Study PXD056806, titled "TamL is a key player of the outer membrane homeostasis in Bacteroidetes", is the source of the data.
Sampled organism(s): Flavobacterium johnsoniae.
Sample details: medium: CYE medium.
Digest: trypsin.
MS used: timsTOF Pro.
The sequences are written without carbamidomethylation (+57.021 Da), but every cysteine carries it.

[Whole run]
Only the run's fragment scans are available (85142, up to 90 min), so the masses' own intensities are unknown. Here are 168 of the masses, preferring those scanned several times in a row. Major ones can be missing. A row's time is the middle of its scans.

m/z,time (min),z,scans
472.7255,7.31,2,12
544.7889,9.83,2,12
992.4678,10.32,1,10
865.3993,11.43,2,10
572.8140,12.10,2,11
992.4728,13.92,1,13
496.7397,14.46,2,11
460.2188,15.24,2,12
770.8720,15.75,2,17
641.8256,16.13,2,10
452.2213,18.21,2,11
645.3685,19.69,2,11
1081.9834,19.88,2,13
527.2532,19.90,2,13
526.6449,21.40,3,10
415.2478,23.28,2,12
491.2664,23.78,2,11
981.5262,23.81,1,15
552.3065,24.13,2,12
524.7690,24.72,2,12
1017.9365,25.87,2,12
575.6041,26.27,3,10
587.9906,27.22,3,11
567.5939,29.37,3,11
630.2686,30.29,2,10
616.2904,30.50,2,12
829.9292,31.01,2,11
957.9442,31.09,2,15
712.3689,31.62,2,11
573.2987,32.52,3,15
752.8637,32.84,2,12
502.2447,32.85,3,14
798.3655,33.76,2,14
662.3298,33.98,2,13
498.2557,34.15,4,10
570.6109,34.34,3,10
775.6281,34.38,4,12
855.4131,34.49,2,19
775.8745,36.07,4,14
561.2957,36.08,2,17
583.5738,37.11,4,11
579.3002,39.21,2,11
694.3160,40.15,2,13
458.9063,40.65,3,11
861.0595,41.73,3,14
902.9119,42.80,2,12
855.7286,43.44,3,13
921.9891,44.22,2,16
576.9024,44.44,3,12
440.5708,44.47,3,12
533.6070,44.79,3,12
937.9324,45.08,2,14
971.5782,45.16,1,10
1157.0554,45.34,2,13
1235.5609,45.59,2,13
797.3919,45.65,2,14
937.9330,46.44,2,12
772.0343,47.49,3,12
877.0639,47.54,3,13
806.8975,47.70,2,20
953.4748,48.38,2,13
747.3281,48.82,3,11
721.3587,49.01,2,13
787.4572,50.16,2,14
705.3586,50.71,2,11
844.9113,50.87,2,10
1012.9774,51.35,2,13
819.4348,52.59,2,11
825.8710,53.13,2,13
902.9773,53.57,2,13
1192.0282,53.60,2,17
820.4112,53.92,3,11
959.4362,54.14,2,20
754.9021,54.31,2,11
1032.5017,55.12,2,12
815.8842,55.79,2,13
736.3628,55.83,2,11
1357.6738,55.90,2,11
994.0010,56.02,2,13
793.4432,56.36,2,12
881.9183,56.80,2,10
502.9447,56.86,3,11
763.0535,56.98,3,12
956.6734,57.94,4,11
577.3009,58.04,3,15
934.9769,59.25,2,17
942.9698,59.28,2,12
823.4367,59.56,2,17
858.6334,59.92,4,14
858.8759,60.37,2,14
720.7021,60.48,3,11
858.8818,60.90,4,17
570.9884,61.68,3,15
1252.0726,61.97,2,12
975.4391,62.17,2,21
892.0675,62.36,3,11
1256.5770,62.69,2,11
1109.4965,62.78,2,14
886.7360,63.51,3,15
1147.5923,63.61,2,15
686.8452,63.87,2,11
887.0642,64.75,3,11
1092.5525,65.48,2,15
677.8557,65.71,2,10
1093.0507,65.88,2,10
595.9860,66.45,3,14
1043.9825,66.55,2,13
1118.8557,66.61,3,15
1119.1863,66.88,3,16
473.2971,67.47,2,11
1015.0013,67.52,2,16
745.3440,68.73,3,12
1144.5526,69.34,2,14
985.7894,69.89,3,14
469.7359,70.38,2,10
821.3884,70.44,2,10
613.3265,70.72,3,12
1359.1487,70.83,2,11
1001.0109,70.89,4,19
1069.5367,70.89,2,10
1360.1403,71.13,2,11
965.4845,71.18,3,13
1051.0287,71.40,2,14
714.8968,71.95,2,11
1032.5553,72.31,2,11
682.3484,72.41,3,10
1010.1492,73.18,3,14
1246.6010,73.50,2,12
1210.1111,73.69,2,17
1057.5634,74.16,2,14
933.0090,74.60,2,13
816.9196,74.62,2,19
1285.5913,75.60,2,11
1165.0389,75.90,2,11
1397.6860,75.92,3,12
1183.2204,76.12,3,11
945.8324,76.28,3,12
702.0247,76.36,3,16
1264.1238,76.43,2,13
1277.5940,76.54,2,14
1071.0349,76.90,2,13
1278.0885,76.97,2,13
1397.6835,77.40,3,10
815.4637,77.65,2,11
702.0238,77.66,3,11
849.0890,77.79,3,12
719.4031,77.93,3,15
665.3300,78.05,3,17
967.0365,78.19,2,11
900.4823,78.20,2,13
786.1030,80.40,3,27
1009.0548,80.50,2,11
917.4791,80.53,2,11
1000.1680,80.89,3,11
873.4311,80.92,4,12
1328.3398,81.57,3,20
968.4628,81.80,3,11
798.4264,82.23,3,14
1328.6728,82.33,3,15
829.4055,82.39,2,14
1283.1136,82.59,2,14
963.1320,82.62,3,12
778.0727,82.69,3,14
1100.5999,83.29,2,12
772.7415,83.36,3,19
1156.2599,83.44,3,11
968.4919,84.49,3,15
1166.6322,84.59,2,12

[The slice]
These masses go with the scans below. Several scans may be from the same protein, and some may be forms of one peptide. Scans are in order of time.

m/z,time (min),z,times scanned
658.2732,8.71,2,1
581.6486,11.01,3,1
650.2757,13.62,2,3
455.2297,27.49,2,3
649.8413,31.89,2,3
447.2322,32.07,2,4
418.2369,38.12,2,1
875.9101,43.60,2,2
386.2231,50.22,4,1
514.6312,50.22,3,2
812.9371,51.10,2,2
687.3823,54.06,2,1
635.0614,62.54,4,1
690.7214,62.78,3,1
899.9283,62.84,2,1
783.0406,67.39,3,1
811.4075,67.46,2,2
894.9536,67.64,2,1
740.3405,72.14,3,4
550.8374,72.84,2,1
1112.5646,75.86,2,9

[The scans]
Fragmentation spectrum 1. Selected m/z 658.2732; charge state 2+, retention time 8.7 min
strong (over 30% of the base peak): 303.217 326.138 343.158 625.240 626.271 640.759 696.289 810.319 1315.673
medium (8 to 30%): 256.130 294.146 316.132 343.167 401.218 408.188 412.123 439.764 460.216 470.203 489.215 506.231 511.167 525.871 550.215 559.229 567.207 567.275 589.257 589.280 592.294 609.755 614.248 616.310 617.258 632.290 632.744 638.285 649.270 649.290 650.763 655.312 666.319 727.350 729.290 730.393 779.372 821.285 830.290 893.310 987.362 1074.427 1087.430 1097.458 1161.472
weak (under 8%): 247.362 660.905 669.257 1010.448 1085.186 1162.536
Peak labels:
294.15 → y2
343.16 → b4
408.19 → y3
506.23 → b5
625.24 → y5
626.27 → parent-CH4SO++
649.27 → parent-H2O++
696.29 → y6
810.32 → y7
1074.43 → y9
1097.46 → y10-CH4SO
1161.47 → y10
Peptide: GPSTYNACGNM[Oxidation]K (prob. 99%)
Protein: Hydrogenase (NiFe) small subunit HydA (Fjoh_3906, A5FD04)

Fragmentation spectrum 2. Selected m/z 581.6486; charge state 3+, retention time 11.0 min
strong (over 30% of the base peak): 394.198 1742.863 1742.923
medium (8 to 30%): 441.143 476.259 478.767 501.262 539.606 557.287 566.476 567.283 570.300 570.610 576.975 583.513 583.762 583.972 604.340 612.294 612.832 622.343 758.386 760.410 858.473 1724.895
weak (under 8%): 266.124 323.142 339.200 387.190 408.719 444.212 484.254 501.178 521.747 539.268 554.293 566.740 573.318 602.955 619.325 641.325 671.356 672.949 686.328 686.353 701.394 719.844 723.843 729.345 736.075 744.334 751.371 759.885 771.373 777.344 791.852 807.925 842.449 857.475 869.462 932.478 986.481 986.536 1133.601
Peak labels:
387.19 → y3-NH3
394.20 → b7++
478.77 → y8++
501.26 → y4
554.29 → b5-H2O
612.29 → y5-H2O
612.83 → b11-H2O++
686.35 → b6
758.39 → y13++
807.93 → y14++
857.48 → y7
1742.92 → parent
Peptide: KVSQENTVVKEPQEK (prob. 90%)
Protein: Uncharacterized protein (Fjoh_2444, A5FH42)

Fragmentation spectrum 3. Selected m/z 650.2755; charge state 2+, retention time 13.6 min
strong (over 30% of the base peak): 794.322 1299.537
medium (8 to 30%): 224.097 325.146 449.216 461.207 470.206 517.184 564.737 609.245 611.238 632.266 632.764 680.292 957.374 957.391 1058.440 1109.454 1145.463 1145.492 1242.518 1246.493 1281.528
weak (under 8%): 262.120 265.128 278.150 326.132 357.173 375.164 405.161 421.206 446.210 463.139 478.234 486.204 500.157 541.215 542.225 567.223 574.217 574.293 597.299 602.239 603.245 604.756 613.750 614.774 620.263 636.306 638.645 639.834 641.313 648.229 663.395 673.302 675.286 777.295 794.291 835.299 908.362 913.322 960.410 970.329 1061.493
Compared with scan 1, the neutral mass is about 16.00 Da lighter. Shifted by that mass: scan 1's y2 to 278.15, y5 to 609.25, y6 to 680.29, y7 to 794.32, y9 to 1058.44.
Peak labels:
278.15 → y2
325.15 → b4-H2O
375.16 → y3-NH3
449.22 → y4
463.14 → internal-CGNM
603.25 → b6-NH3
609.25 → y5
620.26 → b6
673.30 → b7-H2O
680.29 → y6
777.30 → y7-NH3
794.32 → y7
908.36 → b9
957.39 → y8
1058.44 → y9
1145.46 → y10
1242.52 → y11
1299.54 → parent
Peptide: GPSTYNACGNMK (prob. 99%)
Protein: Hydrogenase (NiFe) small subunit HydA (Fjoh_3906, A5FD04)

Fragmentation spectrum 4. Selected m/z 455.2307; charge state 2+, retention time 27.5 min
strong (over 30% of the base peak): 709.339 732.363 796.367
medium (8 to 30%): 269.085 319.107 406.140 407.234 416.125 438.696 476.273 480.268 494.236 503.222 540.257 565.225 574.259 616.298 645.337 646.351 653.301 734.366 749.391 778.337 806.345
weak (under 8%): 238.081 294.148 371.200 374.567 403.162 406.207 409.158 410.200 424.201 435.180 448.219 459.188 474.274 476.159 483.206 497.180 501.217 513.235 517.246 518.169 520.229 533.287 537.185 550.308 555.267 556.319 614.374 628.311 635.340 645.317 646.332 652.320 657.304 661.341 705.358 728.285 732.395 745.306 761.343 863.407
Peak labels:
294.15 → y2
407.23 → y3
474.27 → y4-CH4SO
503.22 → b5
645.34 → y6-CH4SO
652.32 → y5
709.34 → y6
796.37 → y7
Peptide: LSGNMIM[Oxidation]K (prob. 98%)
Protein: Lipoprotein (SAMN05444388_10516, A0A1M7BZZ2)

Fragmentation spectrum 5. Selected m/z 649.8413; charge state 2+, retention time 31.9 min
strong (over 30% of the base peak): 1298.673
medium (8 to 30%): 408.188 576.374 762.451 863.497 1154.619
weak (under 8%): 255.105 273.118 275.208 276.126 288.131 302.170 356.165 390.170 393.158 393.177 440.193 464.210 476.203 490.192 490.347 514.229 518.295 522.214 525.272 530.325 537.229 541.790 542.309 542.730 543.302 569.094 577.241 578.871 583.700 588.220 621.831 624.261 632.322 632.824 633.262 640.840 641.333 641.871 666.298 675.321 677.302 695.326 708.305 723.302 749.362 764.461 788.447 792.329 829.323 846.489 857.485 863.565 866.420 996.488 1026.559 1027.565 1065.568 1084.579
Peak labels:
273.12 → b4
275.21 → y2
302.17 → internal-STL
393.18 → internal-AGYT
537.23 → b6
576.37 → y5
640.84 → parent-H2O++
723.30 → b7
762.45 → y6
792.33 → b8-H2O
863.50 → y7
1026.56 → y8
1065.57 → y9-H2O
1154.62 → y10
1298.67 → parent
Peptide: GSAGYTWSTLKK (prob. 99%)
Protein: Uncharacterized protein (Fjoh_2444, A5FH42)

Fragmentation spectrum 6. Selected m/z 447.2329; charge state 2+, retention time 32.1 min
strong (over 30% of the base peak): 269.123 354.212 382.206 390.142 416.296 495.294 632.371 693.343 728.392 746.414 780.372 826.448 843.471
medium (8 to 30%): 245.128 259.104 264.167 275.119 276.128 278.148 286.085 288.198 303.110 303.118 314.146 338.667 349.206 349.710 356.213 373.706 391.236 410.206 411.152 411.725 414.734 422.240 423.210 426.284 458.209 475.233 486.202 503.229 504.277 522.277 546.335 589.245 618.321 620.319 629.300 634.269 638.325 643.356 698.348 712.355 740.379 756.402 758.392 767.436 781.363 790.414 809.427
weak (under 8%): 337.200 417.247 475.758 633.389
Against scan 4, the neutral mass is about 16.00 Da lighter. Recurring here: that scan's b5. Moved by the same mass: that scan's y3 to 391.24, y6 to 693.34, y7 to 780.37.
Peak labels:
259.10 → internal-SGN
303.11 → internal-GNM
390.14 → internal-SGNM
391.24 → y3
475.23 → a5
486.20 → b5-NH3
503.23 → b5
522.28 → y4
693.34 → y6
780.37 → y7
Peptide: LSGNMIMK (prob. 95%)
Protein: Lipoprotein (SAMN05444388_10516, A0A1M7BZZ2)

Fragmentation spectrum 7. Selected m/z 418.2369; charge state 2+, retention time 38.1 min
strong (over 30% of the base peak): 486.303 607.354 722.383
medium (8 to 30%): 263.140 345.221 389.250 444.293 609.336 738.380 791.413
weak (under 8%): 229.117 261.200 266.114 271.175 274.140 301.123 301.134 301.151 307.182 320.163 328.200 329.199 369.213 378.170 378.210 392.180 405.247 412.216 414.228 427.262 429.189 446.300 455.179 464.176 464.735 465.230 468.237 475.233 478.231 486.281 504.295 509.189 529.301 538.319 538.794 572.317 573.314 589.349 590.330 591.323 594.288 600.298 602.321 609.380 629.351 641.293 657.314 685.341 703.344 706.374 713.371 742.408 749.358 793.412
Peak labels:
229.12 → b2
263.14 → internal-YV
271.18 → y2-NH3
328.20 → y3-NH3
345.22 → y3
392.18 → b3
427.26 → y4-NH3
444.29 → y4
590.33 → y5-NH3
607.35 → y5
722.38 → y6
Peptide: IDYVGIR (prob. 95%)
Protein: Hypoxanthine phosphoribosyltransferase (Fjoh_0421, A5FMV8)
Likely co-fragmented peptide: GKDLENLPITR [z=3] - b3 301.15, y3 389.25, y4 486.30, b6 657.31

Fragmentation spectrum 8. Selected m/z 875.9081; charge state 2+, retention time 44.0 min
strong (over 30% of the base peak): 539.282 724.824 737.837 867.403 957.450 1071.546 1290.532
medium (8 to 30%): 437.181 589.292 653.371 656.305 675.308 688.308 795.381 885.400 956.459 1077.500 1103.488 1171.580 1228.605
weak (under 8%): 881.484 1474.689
Peak labels:
437.18 → b3
656.31 → y5-H2O
737.84 → y13++
795.38 → b7
867.40 → parent-NH3++
885.40 → y7
956.46 → y8
1077.50 → b10
1474.69 → y13
Peptide: YICSGTIAPNSNYYK (prob. 90%)
Protein: Uncharacterized protein (SAMN05444388_10470, A0A1M5M806)

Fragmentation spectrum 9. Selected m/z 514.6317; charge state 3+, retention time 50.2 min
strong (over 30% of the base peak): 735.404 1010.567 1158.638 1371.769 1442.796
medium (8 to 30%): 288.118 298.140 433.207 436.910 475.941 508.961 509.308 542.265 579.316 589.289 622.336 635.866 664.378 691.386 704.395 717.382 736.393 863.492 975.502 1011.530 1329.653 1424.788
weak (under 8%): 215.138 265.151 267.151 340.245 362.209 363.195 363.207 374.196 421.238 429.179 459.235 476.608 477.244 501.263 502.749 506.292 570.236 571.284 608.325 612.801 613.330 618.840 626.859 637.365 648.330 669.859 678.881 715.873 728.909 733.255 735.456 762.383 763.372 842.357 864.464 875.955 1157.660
Peak labels:
215.14 → internal-TL
298.14 → internal-PEA
362.21 → internal-TLF
421.24 → y3-NH3
508.96 → parent-NH3+++
509.31 → y4
579.32 → y9++
626.86 → y10-H2O++
635.87 → y10++
717.38 → y6-H2O
735.40 → y6
863.49 → y7
1010.57 → y8
1371.77 → y11
1424.79 → y12-H2O
1442.80 → y12
Peptide: VATLFFKPEAYKK (prob. 99%)
Protein: Hypoxanthine phosphoribosyltransferase (Fjoh_0421, A5FMV8)

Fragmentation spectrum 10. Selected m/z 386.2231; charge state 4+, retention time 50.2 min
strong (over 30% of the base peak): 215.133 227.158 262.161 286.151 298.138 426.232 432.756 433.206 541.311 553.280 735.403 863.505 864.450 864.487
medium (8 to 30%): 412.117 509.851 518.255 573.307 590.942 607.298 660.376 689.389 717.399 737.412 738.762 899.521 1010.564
The same neutral mass as scan 9, at another charge and at about the same time. Shared peaks include scan 9's y6, y7 and y8.
Peak labels:
298.14 → internal-PEA
426.23 → internal-KPEA
689.39 → b12-H2O++
717.40 → y6-H2O
735.40 → y6
863.51 → y7
1010.56 → y8
Peptide: VATLFFKPEAYKK (prob. 90%)
Protein: Hypoxanthine phosphoribosyltransferase (Fjoh_0421, A5FMV8)

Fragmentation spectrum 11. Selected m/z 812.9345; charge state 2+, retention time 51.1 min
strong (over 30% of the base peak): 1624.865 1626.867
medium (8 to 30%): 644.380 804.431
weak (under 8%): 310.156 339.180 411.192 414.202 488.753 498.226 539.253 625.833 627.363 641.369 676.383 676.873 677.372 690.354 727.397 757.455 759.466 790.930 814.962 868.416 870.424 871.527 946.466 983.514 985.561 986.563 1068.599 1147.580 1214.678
Peak labels:
411.19 → b4
539.25 → b5
644.38 → y6
676.38 → y12++
757.46 → y7
804.43 → parent-NH3++
868.42 → b8
985.56 → y9
1068.60 → y10-H2O
1147.58 → b11-H2O
1214.68 → y11
1624.87 → parent
Peptide: TATHQTDILPSLATR (prob. 90%)
Protein: Beta-ketoacyl-acyl-carrier-protein synthase I (Fjoh_0446, A5FMT1)

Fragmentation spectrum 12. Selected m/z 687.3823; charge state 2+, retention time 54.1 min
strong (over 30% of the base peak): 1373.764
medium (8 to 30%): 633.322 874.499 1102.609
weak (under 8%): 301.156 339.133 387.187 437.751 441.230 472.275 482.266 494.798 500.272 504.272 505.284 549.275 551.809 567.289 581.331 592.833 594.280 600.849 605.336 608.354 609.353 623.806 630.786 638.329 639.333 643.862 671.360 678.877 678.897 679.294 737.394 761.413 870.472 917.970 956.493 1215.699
Peak labels:
387.19 → b4
437.75 → y9++
472.28 → a5
482.27 → b5-H2O
500.27 → b5
504.27 → y6
551.81 → y11++
605.34 → b13-H2O++
608.35 → y12++
633.32 → y7
643.86 → y13++
678.88 → parent-NH3++
761.41 → y8
874.50 → y9
1102.61 → y11
1215.70 → y12
1373.76 → parent
Peptide: SAIDILKESAAGAK (prob. 70%); or SALDILKESAAGAK (prob. 25%)
The I/L forms fit the peaks equally well.
Protein: Hydrogenase (NiFe) small subunit HydA (Fjoh_3906, A5FD04)

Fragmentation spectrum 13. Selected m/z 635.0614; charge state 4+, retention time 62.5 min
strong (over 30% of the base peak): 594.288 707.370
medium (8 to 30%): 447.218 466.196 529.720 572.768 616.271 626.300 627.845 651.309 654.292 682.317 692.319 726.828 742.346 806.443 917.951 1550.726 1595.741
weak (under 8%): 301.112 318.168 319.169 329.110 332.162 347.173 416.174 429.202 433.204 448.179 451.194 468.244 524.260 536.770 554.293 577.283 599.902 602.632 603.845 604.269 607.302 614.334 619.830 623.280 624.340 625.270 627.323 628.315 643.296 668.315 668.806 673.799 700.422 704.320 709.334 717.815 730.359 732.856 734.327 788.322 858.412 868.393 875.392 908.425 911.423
Peak labels:
301.11 → internal-EGN
416.17 → internal-DDGK
429.20 → y4-H2O
447.22 → y4
448.18 → internal-FEGN
594.29 → y5
616.27 → b5
619.83 → y11-H2O++
707.37 → y6
788.32 → b7
806.44 → y7
1550.73 → b14-H2O
Peptide: LSHYDDGKTYTTVSYVIFEGNK (prob. 90%)
Protein: Uncharacterized protein (Fjoh_2444, A5FH42)

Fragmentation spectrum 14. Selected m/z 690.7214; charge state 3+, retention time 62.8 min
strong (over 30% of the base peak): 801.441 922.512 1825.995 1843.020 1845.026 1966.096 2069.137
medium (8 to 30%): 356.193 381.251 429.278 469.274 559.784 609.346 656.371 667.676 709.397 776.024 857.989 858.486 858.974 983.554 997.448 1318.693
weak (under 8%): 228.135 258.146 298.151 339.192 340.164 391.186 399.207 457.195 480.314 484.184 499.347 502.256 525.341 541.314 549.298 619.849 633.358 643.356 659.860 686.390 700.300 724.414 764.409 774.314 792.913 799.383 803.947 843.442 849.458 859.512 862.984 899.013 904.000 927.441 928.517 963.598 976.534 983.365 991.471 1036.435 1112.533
Peak labels:
228.14 → b2
258.15 → y2-H2O
356.19 → b3
391.19 → y3
469.27 → b4
502.26 → y4-NH3
559.78 → y9++
792.91 → y14-NH3++
801.44 → y14++
849.46 → y15-NH3++
857.99 → y15++
858.49 → y15++ M+1
1318.69 → y11
1826.00 → y16-NH3
1843.02 → y16
Peptide: NIQLALVSLKQDDLKDEK (prob. 90%)
Protein: Uncharacterized protein (SAMN05444388_10470, A0A1M5M806)

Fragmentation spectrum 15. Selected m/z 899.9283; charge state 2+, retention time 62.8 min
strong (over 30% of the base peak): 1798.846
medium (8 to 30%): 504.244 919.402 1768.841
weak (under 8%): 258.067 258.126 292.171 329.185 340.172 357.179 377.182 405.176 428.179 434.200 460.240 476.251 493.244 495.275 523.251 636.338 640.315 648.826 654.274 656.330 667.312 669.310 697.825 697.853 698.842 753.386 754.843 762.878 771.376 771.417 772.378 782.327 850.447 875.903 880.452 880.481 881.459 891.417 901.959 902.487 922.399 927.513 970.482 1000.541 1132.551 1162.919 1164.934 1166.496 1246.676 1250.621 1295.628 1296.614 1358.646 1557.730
Peak labels: -
Peptide: not identified

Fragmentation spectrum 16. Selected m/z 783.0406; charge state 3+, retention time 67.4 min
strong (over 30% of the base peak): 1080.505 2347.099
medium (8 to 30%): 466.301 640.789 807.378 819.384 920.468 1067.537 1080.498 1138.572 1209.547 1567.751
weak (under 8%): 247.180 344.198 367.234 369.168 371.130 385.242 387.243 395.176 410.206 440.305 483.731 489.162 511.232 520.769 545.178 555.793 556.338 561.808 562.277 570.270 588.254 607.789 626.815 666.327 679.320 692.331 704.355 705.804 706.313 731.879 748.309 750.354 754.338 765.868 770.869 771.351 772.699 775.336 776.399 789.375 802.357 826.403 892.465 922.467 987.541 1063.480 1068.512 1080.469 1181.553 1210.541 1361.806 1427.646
Peak labels:
483.73 → y8++
640.79 → y11++
679.32 → b5
704.36 → y6
705.80 → y12-NH3++
750.35 → b6
770.87 → y13++
789.38 → b7-H2O
802.36 → y7-NH3
807.38 → b7
819.38 → y7
892.47 → a8
920.47 → b8
1063.48 → y9-NH3
1067.54 → b9
1080.50 → y9
1138.57 → b10
1209.55 → y10
1210.54 → y10 M+1
1427.65 → y12
2347.10 → parent
Peptide: RPYFDAGLFAENFDDENAKK (prob. 99%)
Protein: Hydrogenase (NiFe) small subunit HydA (Fjoh_3906, A5FD04)

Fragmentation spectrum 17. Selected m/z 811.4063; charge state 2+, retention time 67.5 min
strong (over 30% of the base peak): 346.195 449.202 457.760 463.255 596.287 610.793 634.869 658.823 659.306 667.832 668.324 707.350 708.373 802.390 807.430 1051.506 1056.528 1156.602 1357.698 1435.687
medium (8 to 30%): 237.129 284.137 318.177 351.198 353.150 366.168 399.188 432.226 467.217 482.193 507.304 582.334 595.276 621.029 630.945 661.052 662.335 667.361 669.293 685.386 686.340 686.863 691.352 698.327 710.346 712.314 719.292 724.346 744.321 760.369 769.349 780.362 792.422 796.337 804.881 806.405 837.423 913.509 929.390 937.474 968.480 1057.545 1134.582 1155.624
Peak labels:
318.18 → y3
366.17 → b3
449.20 → b4-H2O
467.22 → b4
802.39 → parent-H2O++
1056.53 → y9
1155.62 → y10
1357.70 → y12
Peptide: TYTTVSYVIFEGNK (prob. 90%)
Protein: Uncharacterized protein (Fjoh_2444, A5FH42)

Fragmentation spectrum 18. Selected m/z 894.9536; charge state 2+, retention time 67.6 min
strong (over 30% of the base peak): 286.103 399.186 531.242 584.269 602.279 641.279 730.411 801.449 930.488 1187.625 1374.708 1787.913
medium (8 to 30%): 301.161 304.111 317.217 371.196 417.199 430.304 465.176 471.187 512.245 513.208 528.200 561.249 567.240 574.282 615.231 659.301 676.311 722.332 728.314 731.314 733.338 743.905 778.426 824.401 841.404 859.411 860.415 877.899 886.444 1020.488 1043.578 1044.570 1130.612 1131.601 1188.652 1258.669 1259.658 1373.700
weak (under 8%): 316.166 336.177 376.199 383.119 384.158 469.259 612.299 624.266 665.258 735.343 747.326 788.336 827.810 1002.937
Peak labels:
286.10 → b3-H2O
304.11 → b3
317.22 → y3
399.19 → b4-H2O
417.20 → b4
430.30 → y4
531.24 → b5
574.28 → a6
584.27 → b6-H2O
602.28 → b6
659.30 → b7
728.31 → b8-H2O
730.41 → y7
801.45 → y8
841.40 → b9-H2O
859.41 → b9
860.42 → b9 M+1
886.44 → parent-NH3++
930.49 → y9
1043.58 → y10
1130.61 → y11
1187.63 → y12
1258.67 → y13
Peptide: DTSINAGSIEANADLLGK (prob. 99%)
Protein: Hydrogenase (NiFe) small subunit HydA (Fjoh_3906, A5FD04)

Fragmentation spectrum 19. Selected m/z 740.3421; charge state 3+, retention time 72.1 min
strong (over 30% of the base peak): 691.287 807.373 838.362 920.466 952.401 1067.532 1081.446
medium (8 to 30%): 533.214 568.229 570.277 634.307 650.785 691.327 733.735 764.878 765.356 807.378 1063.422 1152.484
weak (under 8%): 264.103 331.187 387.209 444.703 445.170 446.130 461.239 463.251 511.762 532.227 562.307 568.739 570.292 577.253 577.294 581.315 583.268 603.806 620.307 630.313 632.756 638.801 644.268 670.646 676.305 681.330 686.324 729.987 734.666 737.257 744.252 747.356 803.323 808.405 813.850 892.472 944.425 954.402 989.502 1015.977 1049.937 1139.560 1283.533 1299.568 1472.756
Against scan 16, this peptide measures about 128.10 Da lighter. The peaks in common include that scan's b7, b8 and b9. Shifted by that mass: that scan's y7 to 691.29 (y6 here), y9 to 952.40 (y8 here), y10 to 1081.45 (y9 here), y12 to 1299.57 (y11 here).
Peak labels:
461.24 → y4
532.23 → y9-H2O++
568.23 → y10-NH3++
634.31 → b11++
691.29 → y6
691.33 → b12++
734.67 → parent-NH3+++
764.88 → b13++
807.38 → b7
813.85 → b14-NH3++
838.36 → y7
892.47 → a8
920.47 → b8
944.43 → b16++
952.40 → y8
1063.42 → y9-H2O
1067.53 → b9
1081.45 → y9
1152.48 → y10
1299.57 → y11
Peptide: RPYFDAGLFAENFDDENAK (prob. 99%)
Protein: Hydrogenase (NiFe) small subunit HydA (Fjoh_3906, A5FD04)

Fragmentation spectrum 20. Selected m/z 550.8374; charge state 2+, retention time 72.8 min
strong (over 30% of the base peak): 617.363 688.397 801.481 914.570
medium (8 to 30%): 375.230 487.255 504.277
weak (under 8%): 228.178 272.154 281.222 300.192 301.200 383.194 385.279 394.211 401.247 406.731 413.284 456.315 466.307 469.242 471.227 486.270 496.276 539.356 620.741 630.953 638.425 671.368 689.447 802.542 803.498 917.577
Peak labels:
300.19 → b3
375.23 → y3
401.25 → y7++
466.31 → b5-H2O
486.27 → y4-H2O
487.26 → y4-NH3
504.28 → y4
617.36 → y5
671.37 → y6-NH3
688.40 → y6
801.48 → y7
914.57 → y8
Peptide: SVILAIESLR (prob. 99%)
Protein: Uncharacterized protein (SAMN05444388_10470, A0A1M5M806)

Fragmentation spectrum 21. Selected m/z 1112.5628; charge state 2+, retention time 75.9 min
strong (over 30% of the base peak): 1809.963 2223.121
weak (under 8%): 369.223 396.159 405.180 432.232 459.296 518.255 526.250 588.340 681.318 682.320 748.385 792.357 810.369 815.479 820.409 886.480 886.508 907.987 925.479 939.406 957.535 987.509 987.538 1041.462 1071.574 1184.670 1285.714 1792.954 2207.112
Peak labels: -
Peptide: no confident match
Part of the spectrum fits: YSYPGIEQTLNAANLEAAVAK [z=2] - y5 459.30, y6 588.34, b7 810.37, y10 957.54, y11 1071.57, y12 1184.67, y13 1285.71, y18 1809.96

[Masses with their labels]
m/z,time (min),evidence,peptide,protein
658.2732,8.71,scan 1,GPSTYNACGNM[Oxidation]K,Hydrogenase (NiFe) small subunit HydA (A5FD04)
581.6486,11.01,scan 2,KVSQENTVVKEPQEK,Uncharacterized protein (A5FH42)
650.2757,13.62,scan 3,GPSTYNACGNMK,Hydrogenase (NiFe) small subunit HydA (A5FD04)
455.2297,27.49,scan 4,LSGNMIM[Oxidation]K,Lipoprotein (A0A1M7BZZ2)
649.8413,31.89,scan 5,GSAGYTWSTLKK,Uncharacterized protein (A5FH42)
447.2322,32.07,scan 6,LSGNMIMK,Lipoprotein (A0A1M7BZZ2)
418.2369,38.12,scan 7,IDYVGIR,Hypoxanthine phosphoribosyltransferase (A5FMV8)
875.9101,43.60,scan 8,YICSGTIAPNSNYYK,Uncharacterized protein (A0A1M5M806)
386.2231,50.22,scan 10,VATLFFKPEAYKK,Hypoxanthine phosphoribosyltransferase (A5FMV8)
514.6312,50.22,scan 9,VATLFFKPEAYKK,Hypoxanthine phosphoribosyltransferase (A5FMV8)
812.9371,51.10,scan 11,TATHQTDILPSLATR,Beta-ketoacyl-acyl-carrier-protein synthase I (A5FMT1)
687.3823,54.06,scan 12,SAIDILKESAAGAK (I or L uncertain),Hydrogenase (NiFe) small subunit HydA (A5FD04)
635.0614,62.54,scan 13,LSHYDDGKTYTTVSYVIFEGNK,Uncharacterized protein (A5FH42)
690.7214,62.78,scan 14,NIQLALVSLKQDDLKDEK,Uncharacterized protein (A0A1M5M806)
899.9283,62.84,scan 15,unknown,-
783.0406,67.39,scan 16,RPYFDAGLFAENFDDENAKK,Hydrogenase (NiFe) small subunit HydA (A5FD04)
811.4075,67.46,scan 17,TYTTVSYVIFEGNK,Uncharacterized protein (A5FH42)
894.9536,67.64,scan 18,DTSINAGSIEANADLLGK,Hydrogenase (NiFe) small subunit HydA (A5FD04)
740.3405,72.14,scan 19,RPYFDAGLFAENFDDENAK,Hydrogenase (NiFe) small subunit HydA (A5FD04)
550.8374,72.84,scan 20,SVILAIESLR,Uncharacterized protein (A0A1M5M806)
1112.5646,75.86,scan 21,unknown,-

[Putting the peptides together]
- Scans 1, 3, 12, 16, 18 and 19: 5 peptides of Hydrogenase (NiFe) small subunit HydA (Fjoh_3906, A5FD04). These scans cover residues 143-156, 242-261, 272-283 and 316-333 of its 375 residues.
- Scans 2, 5, 13 and 17: 4 peptides of Uncharacterized protein (Fjoh_2444, A5FH42). These scans cover residues 17-31, 45-56 and 67-88 of its 137 residues.
- Scans 7, 9 and 10: 2 peptides of Hypoxanthine phosphoribosyltransferase (Fjoh_0421, A5FMV8). These scans cover residues 126-138 and 142-148 of its 176 residues.
- Scans 8, 14 and 20: 3 peptides of Uncharacterized protein (SAMN05444388_10470, A0A1M5M806). These scans cover residues 284-293, 428-445 and 548-562 of its 778 residues.